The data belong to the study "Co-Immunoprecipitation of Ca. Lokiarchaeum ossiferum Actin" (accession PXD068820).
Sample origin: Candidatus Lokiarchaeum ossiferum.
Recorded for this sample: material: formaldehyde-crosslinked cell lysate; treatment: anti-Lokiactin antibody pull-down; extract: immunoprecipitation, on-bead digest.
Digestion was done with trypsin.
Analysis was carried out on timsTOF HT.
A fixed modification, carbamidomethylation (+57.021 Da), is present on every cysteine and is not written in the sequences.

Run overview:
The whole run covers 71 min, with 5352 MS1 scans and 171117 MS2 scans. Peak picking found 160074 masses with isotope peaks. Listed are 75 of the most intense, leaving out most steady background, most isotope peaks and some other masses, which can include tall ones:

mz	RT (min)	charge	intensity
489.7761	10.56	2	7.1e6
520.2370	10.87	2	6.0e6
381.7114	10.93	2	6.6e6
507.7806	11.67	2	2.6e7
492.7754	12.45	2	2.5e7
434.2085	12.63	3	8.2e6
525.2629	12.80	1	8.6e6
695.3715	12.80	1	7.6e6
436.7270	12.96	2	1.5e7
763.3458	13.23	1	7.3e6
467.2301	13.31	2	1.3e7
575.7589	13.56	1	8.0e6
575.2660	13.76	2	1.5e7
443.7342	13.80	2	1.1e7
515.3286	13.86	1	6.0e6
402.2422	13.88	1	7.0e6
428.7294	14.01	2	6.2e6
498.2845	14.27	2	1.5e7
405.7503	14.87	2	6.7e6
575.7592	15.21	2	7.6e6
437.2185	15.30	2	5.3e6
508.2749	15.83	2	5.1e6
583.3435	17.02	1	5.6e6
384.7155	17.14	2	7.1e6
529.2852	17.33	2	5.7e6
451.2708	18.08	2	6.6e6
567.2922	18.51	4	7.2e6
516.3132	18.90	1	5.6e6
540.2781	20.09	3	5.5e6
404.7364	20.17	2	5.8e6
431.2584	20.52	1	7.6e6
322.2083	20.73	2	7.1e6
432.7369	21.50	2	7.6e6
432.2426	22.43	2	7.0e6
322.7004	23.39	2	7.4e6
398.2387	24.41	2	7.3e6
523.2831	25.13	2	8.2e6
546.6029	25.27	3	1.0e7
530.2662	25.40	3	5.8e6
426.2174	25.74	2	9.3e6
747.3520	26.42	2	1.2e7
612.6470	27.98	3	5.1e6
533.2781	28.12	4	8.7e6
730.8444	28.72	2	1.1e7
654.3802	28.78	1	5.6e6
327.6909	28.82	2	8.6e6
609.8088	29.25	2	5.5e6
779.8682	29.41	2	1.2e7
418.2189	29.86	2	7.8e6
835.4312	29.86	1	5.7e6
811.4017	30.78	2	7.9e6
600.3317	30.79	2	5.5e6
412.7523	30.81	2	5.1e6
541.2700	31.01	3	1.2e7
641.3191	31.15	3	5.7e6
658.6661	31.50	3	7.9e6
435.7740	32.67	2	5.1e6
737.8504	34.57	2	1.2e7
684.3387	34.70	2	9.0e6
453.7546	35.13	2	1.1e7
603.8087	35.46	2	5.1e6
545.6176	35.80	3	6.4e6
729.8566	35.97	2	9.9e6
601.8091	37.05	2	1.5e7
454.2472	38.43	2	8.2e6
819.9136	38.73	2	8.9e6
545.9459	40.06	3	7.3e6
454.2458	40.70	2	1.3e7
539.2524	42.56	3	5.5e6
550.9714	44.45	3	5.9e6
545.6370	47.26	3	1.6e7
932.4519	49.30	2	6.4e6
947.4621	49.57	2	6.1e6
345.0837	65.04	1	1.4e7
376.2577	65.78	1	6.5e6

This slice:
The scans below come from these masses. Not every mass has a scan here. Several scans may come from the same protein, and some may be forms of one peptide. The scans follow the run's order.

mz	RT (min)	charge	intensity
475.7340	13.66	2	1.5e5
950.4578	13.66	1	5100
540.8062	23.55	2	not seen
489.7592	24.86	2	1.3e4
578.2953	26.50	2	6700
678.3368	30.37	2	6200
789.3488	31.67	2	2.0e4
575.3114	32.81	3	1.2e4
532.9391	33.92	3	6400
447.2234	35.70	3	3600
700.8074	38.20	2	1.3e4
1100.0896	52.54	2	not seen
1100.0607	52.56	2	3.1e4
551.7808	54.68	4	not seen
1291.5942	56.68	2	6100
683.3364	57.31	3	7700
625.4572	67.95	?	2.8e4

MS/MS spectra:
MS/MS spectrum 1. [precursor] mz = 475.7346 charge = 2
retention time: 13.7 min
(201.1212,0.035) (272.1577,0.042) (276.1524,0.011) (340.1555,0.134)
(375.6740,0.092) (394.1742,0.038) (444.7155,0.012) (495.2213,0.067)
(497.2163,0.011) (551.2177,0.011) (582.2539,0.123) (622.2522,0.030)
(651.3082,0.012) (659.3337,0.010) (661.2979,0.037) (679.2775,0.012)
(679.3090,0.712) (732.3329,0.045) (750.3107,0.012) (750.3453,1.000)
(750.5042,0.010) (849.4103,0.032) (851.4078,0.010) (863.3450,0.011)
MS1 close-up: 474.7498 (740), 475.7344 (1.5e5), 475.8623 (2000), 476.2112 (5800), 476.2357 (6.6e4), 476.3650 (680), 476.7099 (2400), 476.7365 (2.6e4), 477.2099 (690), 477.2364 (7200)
Candidate sequences:
1. TVAPSTCSK	99%
Ions assigned: b2 201.1212, b3 272.1577, y6++ 340.1555, y7++ 375.6740, y3 394.1742, y4 495.2213, y5 582.2539, y6-H2O 661.2979, y6 679.3090, y7-H2O 732.3329, y7 750.3453, y8 849.4103

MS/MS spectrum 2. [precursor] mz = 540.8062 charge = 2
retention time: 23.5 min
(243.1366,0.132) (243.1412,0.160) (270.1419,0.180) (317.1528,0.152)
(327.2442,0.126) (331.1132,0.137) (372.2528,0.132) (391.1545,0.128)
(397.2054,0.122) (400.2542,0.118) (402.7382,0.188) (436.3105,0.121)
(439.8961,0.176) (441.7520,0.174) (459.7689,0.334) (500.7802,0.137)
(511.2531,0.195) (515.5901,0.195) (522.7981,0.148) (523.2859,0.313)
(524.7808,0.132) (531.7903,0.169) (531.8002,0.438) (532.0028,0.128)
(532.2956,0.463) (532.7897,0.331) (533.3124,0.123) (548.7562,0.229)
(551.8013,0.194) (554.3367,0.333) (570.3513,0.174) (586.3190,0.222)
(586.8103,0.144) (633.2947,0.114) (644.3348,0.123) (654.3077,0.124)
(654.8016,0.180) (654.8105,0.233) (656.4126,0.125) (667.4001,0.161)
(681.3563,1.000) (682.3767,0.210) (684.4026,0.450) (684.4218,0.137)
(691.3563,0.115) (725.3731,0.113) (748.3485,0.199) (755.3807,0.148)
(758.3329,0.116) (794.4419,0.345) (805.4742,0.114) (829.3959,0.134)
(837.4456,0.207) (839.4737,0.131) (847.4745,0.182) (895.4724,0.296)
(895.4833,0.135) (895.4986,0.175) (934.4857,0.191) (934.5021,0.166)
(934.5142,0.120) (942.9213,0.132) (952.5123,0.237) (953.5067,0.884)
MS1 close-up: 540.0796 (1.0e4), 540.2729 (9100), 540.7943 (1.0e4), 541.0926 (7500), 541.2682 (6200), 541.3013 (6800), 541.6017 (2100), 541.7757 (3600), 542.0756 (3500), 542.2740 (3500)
Candidate sequences:
1. KGTIGINYSK	99%
From: Membrane dipeptidase (NEF87_000274, A0ABY6HKE1)
Ions assigned: b3-NH3 270.1419, y3 397.2054, b4 400.2542, y4 511.2531, precursor-H2O++ 531.8002, precursor-NH3++ 532.2956, b6 570.3513, a7 656.4126, y6 681.3563, b7 684.4026, y7 794.4419, b8 847.4745, y8 895.4833, b9 934.5021, y9 952.5123

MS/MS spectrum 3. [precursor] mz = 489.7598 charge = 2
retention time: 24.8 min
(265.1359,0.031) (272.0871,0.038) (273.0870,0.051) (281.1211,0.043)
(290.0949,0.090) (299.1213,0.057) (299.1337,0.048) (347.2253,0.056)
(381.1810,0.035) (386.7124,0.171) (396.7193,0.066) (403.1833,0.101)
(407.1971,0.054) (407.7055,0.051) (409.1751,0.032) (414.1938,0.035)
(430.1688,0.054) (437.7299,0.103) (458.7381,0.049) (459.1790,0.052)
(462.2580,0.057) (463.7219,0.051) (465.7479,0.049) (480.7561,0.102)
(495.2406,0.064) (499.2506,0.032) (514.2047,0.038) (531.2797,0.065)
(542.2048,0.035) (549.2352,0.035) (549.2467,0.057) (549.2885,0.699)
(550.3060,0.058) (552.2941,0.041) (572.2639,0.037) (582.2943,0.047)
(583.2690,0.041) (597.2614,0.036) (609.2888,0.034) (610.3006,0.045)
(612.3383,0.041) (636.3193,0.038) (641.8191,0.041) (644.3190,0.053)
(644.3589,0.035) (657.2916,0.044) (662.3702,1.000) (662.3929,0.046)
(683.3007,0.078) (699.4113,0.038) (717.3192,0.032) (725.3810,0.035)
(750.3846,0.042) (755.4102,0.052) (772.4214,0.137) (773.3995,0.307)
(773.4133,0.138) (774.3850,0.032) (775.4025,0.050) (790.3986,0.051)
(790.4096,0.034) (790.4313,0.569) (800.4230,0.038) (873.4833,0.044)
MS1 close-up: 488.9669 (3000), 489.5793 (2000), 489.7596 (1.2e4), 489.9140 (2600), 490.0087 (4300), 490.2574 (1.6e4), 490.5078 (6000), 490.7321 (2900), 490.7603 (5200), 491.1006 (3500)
Candidate sequences:
1. STQLSDSLK	99%
From: Uncharacterized protein (NEF87_004556, A0ABY6I0C3)
Ions assigned: b3-H2O 299.1337, y3 347.2253, y7-H2O++ 386.7124, LSDS internal 403.1833, y8-NH3++ 437.7299, y4 462.2580, precursor-H2O++ 480.7561, b5-H2O 499.2506, y5-H2O 531.2797, y5 549.2885, y6-H2O 644.3589, y6 662.3702, y7-H2O 772.4214, y7-NH3 773.3995, y7 790.4313, y8-H2O 873.4833

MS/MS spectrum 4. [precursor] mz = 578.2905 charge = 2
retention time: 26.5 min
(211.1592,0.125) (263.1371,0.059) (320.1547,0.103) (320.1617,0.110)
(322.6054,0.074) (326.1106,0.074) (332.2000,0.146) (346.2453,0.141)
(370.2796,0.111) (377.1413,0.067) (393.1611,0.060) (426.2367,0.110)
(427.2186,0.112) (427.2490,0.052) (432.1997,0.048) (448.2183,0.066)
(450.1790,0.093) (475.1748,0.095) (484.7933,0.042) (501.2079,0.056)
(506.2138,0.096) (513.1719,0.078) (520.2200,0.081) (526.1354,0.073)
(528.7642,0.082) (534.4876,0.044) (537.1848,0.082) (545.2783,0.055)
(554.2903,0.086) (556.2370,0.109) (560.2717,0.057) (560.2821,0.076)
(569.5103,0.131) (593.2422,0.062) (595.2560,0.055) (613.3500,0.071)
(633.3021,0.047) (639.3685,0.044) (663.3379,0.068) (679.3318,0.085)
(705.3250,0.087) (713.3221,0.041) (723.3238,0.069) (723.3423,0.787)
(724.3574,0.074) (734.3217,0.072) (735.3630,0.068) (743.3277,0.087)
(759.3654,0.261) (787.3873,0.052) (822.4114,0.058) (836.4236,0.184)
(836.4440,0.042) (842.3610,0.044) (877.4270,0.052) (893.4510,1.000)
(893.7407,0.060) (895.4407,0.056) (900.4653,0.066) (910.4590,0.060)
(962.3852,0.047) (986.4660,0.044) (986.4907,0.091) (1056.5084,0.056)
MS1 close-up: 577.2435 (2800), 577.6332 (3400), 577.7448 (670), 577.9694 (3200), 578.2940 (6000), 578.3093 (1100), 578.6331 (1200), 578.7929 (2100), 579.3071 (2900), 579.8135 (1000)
Candidate sequences:
1. VYGIYNNQGK	99%
From: Uncharacterized protein (NEF87_004556, A0ABY6I0C3)
Ions assigned: b2 263.1371, b3 320.1617, GIYN internal 448.2183, YNNQ internal 520.2200, y9++ 528.7642, y5 560.2821, y6 723.3423, y7 836.4236, y8 893.4510, y9 1056.5084

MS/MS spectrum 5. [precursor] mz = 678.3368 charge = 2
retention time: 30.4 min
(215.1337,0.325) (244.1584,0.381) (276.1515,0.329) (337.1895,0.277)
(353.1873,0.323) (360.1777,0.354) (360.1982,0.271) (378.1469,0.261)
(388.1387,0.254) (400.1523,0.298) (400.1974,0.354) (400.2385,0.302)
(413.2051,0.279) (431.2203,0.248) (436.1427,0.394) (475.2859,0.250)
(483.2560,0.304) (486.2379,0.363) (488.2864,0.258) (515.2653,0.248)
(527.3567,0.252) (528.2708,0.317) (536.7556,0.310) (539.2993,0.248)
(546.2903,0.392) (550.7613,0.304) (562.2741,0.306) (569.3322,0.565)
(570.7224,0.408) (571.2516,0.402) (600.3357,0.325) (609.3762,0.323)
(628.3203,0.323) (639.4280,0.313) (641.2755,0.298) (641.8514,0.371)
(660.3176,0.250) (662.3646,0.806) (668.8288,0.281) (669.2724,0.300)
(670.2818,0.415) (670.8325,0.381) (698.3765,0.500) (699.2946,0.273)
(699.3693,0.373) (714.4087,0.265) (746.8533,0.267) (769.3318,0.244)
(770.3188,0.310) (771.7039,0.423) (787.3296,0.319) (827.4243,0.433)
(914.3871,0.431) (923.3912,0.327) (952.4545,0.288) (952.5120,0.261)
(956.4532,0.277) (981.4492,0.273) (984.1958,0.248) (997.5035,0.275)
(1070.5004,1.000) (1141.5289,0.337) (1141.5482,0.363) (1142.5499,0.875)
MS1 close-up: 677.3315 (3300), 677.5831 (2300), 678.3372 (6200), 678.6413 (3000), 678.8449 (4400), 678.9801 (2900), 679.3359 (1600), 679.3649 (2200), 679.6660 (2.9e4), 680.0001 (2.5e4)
Candidate sequences:
1. TLANEEEPLDPK	99%
From: Uncharacterized protein (NEF87_004556, A0ABY6I0C3)
Ions assigned: EEE internal 388.1387, y10-H2O++ 562.2741, y5 569.3322, b6-NH3 641.2755, y6 698.3765, b7-H2O 769.3318, b7-NH3 770.3188, y7 827.4243, y8 956.4532, b9 997.5035, y9 1070.5004, y10 1141.5289

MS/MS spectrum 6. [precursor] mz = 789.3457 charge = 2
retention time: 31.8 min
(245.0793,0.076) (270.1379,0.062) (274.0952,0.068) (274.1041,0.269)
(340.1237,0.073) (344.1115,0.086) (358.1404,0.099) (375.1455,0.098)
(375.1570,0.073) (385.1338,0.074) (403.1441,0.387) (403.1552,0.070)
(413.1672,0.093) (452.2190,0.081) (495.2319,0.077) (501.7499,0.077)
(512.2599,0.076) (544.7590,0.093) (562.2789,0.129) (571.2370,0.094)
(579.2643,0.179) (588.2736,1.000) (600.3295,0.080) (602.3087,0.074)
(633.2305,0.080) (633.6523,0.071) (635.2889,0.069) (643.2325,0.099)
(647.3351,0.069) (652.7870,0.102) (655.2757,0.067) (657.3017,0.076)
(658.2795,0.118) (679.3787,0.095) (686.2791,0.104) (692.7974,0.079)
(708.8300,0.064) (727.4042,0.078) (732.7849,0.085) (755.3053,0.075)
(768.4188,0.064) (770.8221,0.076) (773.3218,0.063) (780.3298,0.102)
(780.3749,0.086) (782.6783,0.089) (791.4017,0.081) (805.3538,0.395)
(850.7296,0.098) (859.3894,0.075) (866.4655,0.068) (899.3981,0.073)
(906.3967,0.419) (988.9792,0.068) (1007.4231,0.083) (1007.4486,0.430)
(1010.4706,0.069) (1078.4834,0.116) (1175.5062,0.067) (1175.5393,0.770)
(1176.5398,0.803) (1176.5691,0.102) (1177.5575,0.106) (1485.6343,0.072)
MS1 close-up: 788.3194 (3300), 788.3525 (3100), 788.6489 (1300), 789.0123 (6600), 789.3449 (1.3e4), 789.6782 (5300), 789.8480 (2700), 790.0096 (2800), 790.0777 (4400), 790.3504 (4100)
Candidate sequences:
1. SADEPATTFYSCTK	99%
From: Transcription factor S (NEF87_001564, A0ABY6HP41)
Ions assigned: b3 274.1041, b4-H2O 385.1338, b4 403.1441, ADEP internal 413.1672, y4 495.2319, b6 571.2370, y10-H2O++ 579.2643, y10++ 588.2736, y11++ 652.7870, y5 658.2795, b8 773.3218, precursor-H2O++ 780.3298, y6 805.3538, y7 906.3967, y8 1007.4486, y9 1078.4834, y10 1175.5393, y10 isotope 1176.5398

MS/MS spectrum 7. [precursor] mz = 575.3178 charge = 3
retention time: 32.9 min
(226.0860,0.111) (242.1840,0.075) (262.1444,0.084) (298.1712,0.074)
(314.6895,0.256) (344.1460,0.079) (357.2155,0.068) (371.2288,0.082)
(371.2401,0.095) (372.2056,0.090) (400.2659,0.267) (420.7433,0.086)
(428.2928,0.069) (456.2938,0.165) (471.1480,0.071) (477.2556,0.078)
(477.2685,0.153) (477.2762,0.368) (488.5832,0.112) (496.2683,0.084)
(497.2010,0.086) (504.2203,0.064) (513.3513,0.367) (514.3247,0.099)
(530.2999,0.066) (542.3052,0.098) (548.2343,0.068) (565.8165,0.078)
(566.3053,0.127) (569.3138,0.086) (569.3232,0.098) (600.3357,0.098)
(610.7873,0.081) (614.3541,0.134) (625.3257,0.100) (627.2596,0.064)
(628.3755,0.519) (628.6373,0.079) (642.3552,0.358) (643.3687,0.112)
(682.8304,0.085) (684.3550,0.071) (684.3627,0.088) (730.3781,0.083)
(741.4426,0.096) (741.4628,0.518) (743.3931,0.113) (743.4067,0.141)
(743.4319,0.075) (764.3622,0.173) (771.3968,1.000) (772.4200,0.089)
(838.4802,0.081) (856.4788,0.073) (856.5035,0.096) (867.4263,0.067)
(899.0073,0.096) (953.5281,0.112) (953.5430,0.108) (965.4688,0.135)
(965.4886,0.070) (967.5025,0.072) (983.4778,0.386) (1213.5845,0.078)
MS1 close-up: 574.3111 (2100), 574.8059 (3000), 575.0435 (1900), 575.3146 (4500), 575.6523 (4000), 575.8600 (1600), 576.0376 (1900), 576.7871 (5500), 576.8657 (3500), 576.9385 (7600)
Candidate sequences:
1. TRVVGEEPDLDLKPR	99%
From: Transcription factor S (NEF87_001564, A0ABY6HP41)
Ions assigned: LK internal 242.1840, y5++ 314.6895, DLD internal 344.1460, DLK internal 357.2155, y6++ 371.2401, y3 400.2659, b4 456.2938, y8++ 477.2762, y4 513.3513, precursor-H2O+++ 569.3138, b6-NH3 625.3257, y5 628.3755, b6 642.3552, y12++ 684.3627, y6 741.4628, a7 743.4067, b7 771.3968, y7-H2O 838.4802, y7 856.4788, y8 953.5430, b9-H2O 965.4688, b9 983.4778

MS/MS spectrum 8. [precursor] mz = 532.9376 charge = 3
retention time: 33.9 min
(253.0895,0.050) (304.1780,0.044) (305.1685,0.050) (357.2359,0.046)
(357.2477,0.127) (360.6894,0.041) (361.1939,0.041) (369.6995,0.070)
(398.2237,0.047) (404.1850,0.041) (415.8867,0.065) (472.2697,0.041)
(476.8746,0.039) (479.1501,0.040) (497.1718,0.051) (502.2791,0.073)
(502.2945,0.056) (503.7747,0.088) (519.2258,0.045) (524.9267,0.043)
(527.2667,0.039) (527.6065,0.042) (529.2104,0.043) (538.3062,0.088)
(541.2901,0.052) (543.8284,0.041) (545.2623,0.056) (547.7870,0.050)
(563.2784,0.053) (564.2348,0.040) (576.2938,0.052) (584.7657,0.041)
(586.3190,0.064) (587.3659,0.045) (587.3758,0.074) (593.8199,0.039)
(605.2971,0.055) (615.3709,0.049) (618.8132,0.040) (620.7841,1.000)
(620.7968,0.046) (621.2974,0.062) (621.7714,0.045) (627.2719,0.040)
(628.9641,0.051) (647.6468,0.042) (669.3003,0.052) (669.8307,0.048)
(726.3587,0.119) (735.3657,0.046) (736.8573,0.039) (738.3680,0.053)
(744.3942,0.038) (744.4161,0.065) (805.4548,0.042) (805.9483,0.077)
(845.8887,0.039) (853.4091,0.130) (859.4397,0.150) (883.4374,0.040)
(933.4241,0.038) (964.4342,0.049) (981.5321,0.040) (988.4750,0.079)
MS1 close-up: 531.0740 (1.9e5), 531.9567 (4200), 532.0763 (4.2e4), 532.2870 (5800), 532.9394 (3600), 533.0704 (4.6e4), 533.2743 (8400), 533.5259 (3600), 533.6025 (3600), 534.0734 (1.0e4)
Candidate sequences:
1. TRLMLEDEHDPLK	99%
From: Uncharacterized protein (NEF87_004556, A0ABY6I0C3)
Ions assigned: y5++ 305.1685, y3 357.2477, y6-H2O++ 360.6894, y6++ 369.6995, y4 472.2697, b4 502.2791, precursor-NH3+++ 527.2667, b9++ 563.2784, a5 587.3659, b5 615.3709, b10++ 620.7841, b11++ 669.3003, y6 738.3680, b6 744.4161, y7 853.4091, b7 859.4397, y8-H2O 964.4342, b8 988.4750

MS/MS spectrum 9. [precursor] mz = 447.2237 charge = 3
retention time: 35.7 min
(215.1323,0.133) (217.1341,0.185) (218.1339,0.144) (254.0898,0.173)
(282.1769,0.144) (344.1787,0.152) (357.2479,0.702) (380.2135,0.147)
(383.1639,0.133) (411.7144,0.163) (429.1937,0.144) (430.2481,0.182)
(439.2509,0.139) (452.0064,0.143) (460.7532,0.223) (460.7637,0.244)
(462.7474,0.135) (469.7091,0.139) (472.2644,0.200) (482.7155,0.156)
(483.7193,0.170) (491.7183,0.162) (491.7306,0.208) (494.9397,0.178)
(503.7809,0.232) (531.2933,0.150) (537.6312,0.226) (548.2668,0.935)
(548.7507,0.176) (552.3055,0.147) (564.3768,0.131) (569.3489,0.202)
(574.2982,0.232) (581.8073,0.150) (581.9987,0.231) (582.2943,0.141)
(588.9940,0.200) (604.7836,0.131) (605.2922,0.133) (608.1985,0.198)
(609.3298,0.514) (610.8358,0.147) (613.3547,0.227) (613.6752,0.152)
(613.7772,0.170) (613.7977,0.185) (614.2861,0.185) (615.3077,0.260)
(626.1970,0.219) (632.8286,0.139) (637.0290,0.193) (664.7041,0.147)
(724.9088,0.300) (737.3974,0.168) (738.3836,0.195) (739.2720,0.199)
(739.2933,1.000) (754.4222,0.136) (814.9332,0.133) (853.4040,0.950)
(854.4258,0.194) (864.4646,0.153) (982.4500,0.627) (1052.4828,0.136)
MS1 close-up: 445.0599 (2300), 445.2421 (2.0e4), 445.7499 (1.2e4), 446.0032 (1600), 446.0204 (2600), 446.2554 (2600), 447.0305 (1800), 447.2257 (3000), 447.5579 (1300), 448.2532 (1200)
Compared with scan 8, the neutral mass is about 257.14 Da lighter. The peaks in common include scan 8's y3, y6 and y7.
Candidate sequences:
1. LMLEDEHDPLK	99%
From: Uncharacterized protein (NEF87_004556, A0ABY6I0C3)
Ions assigned: a2 217.1341, y3 357.2479, y8-H2O++ 482.7155, y8++ 491.7306, y9++ 548.2668, y10-H2O++ 604.7836, y5 609.3298, y10++ 613.7977, y6 738.3836, y7 853.4040, y8 982.4500

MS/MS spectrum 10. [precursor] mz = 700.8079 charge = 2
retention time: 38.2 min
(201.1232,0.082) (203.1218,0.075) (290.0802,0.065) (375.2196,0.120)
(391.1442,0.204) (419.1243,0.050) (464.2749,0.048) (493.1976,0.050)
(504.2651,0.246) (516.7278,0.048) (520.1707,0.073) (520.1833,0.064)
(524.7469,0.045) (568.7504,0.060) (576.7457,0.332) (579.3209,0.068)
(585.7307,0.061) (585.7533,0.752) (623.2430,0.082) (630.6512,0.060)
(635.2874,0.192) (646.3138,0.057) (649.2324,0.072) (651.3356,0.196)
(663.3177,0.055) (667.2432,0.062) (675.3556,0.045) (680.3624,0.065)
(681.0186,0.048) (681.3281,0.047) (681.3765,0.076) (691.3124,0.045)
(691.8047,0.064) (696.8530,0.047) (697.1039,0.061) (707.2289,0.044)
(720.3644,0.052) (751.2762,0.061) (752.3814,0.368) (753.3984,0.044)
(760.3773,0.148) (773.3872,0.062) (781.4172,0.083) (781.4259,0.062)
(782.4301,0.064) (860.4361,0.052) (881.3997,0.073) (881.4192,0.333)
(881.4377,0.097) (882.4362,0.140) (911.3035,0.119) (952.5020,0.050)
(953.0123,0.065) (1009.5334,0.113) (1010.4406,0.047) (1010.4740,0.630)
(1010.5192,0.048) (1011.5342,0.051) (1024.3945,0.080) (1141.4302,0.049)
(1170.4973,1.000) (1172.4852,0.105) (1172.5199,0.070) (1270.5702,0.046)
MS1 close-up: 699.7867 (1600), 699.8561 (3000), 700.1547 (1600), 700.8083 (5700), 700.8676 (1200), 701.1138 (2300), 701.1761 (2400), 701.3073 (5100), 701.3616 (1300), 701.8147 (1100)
Candidate sequences:
1. MVCEETFEDIK	99%
From: Uncharacterized protein (NEF87_004556, A0ABY6I0C3)
Ions assigned: a2 203.1218, CE internal 290.0802, y3 375.2196, b3 391.1442, CEE internal 419.1243, y4 504.2651, CEET internal 520.1707, b4 520.1833, y9-H2O++ 576.7457, y9++ 585.7533, y10++ 635.2874, b5 649.2324, y5 651.3356, precursor-H2O++ 691.8047, y6 752.3814, y7 881.4192, y8 1010.4740, b9 1141.4302, y9 1170.4973

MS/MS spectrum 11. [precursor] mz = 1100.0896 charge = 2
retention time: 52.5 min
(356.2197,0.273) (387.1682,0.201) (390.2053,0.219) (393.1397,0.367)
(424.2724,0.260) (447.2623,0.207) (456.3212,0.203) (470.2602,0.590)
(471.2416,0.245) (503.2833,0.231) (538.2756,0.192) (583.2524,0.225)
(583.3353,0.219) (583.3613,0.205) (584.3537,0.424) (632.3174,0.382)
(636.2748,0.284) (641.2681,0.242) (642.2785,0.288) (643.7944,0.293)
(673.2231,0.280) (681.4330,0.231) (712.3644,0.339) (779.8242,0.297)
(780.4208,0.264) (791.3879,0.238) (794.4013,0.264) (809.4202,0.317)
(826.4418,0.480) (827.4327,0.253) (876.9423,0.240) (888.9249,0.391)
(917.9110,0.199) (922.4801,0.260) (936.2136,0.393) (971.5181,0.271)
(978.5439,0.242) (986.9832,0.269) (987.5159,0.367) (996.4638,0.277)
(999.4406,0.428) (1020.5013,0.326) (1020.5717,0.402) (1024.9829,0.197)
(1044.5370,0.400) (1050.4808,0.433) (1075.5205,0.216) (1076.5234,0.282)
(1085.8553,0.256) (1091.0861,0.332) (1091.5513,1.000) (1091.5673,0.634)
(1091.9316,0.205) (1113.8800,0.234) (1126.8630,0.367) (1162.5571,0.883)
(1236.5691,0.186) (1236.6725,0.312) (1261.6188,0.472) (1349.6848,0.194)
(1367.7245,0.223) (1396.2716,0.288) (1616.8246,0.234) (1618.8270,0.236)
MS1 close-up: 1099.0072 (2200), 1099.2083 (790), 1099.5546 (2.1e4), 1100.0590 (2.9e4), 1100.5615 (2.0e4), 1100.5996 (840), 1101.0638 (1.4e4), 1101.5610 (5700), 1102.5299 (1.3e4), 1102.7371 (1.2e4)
Candidate sequences:
1. IIENINQIVSENSLEENIK	99%
From: Uncharacterized protein (NEF87_004556, A0ABY6I0C3)
Ions assigned: b3 356.2197, b4 470.2602, y4 503.2833, y9++ 538.2756, b5 583.3353, y5 632.3174, y16++ 922.4801, y17++ 986.9832, b9-NH3 1020.5717, y9 1075.5205, y9 isotope 1076.5234, precursor-H2O++ 1091.0861, precursor-NH3++ 1091.5673, y10 1162.5571, y11 1261.6188, b12-H2O 1349.6848, b12 1367.7245, y14 1616.8246

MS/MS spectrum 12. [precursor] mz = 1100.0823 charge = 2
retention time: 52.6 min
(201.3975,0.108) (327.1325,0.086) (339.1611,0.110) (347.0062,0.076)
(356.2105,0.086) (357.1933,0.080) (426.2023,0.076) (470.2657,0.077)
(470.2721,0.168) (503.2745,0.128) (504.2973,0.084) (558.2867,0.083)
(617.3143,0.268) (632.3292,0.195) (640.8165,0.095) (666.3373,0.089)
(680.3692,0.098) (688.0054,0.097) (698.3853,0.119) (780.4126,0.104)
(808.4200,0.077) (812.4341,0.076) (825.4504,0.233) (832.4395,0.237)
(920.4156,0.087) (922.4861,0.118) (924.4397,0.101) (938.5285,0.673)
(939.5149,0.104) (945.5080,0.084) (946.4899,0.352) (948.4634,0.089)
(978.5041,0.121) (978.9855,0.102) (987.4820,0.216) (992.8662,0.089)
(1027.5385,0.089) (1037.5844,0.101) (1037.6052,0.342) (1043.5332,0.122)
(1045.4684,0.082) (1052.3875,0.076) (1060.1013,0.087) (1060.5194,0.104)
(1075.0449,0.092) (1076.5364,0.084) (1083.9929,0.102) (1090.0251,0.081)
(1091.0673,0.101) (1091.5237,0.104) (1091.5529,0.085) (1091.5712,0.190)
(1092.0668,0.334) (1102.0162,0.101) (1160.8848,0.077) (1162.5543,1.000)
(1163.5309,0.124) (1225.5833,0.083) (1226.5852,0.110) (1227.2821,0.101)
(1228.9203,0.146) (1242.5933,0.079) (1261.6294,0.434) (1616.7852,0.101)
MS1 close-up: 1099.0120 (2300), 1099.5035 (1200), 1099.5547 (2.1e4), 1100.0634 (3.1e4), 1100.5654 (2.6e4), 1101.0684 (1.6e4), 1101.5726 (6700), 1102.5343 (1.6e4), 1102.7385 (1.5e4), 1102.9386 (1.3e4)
Same precursor as scan 11 and at about the same time. The peaks in common include that scan's b4, y4, y5, y10, y11 and y16++.
Candidate sequences:
1. IIENINQIVSENSLEENIK	99%
From: Uncharacterized protein (NEF87_004556, A0ABY6I0C3)
Ions assigned: b4 470.2657, y4 503.2745, y5 632.3292, b6-NH3 680.3692, b7-NH3 808.4200, b7 825.4504, y7 832.4395, y16++ 922.4861, b8 938.5285, y8 946.4899, b9 1037.6052, y18++ 1043.5332, precursor-H2O++ 1091.0673, precursor-NH3++ 1091.5712, precursor-NH3++ isotope 1092.0668, y10 1162.5543, y11 1261.6294, y14 1616.7852

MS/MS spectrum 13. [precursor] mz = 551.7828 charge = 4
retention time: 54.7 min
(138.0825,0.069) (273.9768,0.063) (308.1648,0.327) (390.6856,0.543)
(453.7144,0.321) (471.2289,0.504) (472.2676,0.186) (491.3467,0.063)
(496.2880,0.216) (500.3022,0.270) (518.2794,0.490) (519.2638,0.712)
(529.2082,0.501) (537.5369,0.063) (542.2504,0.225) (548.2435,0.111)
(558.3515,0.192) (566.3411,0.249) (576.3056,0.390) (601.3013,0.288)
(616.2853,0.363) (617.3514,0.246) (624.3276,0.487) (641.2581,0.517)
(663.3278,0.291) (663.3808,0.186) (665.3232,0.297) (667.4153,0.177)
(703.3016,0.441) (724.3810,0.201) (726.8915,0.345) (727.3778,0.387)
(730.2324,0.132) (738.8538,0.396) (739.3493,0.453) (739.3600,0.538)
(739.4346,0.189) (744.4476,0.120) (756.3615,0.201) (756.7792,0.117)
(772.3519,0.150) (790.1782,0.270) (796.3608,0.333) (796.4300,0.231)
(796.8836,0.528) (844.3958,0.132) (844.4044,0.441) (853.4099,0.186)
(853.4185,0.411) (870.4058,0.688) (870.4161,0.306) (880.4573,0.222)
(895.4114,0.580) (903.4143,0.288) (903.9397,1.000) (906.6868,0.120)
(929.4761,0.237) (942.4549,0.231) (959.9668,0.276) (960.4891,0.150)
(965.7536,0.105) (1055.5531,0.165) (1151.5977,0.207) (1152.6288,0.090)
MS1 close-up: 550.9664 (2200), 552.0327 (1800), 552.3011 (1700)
Candidate sequences:
1. IATLTIDFEHFENDLNRR	90%
From: Uncharacterized protein (NEF87_004556, A0ABY6I0C3)
Ions assigned: b5 500.3022, y4 558.3515, y10++ 665.3232, y11++ 738.8538, y11++ isotope 739.3493, y11++ isotope 739.3600, y12++ 796.3608, y13-NH3++ 844.3958, y14++ 903.4143, y15++ 959.9668

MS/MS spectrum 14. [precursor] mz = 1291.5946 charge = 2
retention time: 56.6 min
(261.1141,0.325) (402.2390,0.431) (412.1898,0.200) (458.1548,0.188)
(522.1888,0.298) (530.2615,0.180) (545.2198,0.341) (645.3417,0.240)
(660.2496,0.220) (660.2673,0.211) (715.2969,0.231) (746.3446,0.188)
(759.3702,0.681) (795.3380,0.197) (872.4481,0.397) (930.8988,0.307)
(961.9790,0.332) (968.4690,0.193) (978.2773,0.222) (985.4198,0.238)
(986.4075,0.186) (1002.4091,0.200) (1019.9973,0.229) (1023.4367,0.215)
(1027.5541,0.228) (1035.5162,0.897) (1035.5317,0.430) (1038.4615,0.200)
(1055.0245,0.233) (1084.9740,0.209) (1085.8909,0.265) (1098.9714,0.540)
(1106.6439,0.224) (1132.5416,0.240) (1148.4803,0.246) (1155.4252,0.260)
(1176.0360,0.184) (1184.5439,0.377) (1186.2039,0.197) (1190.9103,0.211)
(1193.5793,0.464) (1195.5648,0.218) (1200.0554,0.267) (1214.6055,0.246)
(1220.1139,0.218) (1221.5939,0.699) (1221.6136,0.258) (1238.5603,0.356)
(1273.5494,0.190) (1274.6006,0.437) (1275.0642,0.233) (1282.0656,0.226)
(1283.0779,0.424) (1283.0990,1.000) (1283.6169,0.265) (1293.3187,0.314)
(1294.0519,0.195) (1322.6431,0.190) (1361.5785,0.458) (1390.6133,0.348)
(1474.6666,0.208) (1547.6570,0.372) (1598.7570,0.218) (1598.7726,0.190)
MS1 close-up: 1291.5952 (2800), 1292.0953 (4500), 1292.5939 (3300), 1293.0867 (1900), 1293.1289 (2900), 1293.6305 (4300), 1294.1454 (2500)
Candidate sequences:
1. DVSQDDPEVQFTWYINNEQVR	99%
Ions assigned: y3 402.2390, b4-H2O 412.1898, b5 545.2198, y5 645.3417, b6 660.2496, y6 759.3702, y7 872.4481, y15++ 961.9790, b9 985.4198, y8 1035.5162, y19-NH3++ 1176.0360, y19++ 1184.5439, y9 1221.5939, precursor-NH3++ 1283.0779, y10 1322.6431, b12 1361.5785, b13 1547.6570

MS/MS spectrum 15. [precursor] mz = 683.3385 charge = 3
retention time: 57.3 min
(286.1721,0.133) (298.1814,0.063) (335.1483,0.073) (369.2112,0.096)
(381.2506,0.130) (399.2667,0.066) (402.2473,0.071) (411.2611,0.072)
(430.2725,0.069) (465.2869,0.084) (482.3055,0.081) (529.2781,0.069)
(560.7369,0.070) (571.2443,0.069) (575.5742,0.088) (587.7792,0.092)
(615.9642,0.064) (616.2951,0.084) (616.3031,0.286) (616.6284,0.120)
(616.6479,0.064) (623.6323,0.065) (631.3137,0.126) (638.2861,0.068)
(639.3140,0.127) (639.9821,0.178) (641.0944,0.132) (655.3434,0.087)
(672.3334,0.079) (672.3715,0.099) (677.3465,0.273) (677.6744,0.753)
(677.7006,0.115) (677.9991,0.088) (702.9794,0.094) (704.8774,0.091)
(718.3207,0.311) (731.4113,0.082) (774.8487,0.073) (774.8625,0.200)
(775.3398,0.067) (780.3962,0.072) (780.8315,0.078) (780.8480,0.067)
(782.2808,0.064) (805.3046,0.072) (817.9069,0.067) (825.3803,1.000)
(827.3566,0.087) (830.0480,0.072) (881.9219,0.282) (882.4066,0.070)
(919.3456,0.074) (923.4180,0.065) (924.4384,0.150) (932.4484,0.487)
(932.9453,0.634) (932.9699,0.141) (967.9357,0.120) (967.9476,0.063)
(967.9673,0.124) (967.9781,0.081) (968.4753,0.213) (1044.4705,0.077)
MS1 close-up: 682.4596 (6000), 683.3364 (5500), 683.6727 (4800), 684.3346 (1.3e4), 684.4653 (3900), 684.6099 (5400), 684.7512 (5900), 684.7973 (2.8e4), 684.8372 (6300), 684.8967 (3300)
Against scan 13, the neutral mass is about 156.11 Da lighter. Moved by the same mass, divided by the ion's charge: that scan's y4 to 402.2473 (y3 here), y12++ to 718.3207 (y11++ here), y15++ to 881.9219 (y14++ here).
Candidate sequences:
1. IATLTIDFEHFENDLNR	99%
From: Uncharacterized protein (NEF87_004556, A0ABY6I0C3)
Ions assigned: b3 286.1721, b4-H2O 381.2506, b4 399.2667, y3 402.2473, b5-H2O 482.3055, y5 631.3137, precursor-H2O+++ 677.3465, precursor-NH3+++ 677.6744, y11++ 718.3207, y12++ 774.8625, y13++ 825.3803, y14++ 881.9219, y15++ 932.4484, y15++ isotope 932.9453, y16++ 967.9673, y16++ isotope 968.4753, y8 1044.4705

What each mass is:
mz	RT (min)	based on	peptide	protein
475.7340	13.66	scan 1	TVAPSTCSK	-
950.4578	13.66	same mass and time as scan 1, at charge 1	TVAPSTCSK	-
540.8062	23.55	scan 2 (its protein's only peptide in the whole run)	KGTIGINYSK	Membrane dipeptidase (A0ABY6HKE1) (rests on one peptide)
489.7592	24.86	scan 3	STQLSDSLK	Uncharacterized protein (A0ABY6I0C3)
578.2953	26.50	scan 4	VYGIYNNQGK	Uncharacterized protein (A0ABY6I0C3)
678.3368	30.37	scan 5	TLANEEEPLDPK	Uncharacterized protein (A0ABY6I0C3)
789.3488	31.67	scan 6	SADEPATTFYSCTK	Transcription factor S (A0ABY6HP41)
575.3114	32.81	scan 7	TRVVGEEPDLDLKPR	Transcription factor S (A0ABY6HP41)
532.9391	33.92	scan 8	TRLMLEDEHDPLK	Uncharacterized protein (A0ABY6I0C3)
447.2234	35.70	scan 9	LMLEDEHDPLK	Uncharacterized protein (A0ABY6I0C3)
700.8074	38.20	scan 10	MVCEETFEDIK	Uncharacterized protein (A0ABY6I0C3)
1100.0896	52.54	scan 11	IIENINQIVSENSLEENIK	Uncharacterized protein (A0ABY6I0C3)
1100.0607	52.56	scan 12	IIENINQIVSENSLEENIK	Uncharacterized protein (A0ABY6I0C3)
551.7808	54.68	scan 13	IATLTIDFEHFENDLNRR	Uncharacterized protein (A0ABY6I0C3)
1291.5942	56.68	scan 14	DVSQDDPEVQFTWYINNEQVR	-
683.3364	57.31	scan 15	IATLTIDFEHFENDLNR	Uncharacterized protein (A0ABY6I0C3)
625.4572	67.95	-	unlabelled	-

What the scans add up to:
- Scans 3, 4, 5, 8, 9, 10, 11, 12, 13 and 15: 9 peptides of Uncharacterized protein (NEF87_004556, A0ABY6I0C3). These scans cover residues 54-65, 108-117, 230-238, 293-305, 314-332, 364-381 and 402-412 of its 419 residues.
- Scans 6 and 7: 2 peptides of Transcription factor S (NEF87_001564, A0ABY6HP41). These scans cover residues 57-71 and 93-106 of its 114 residues.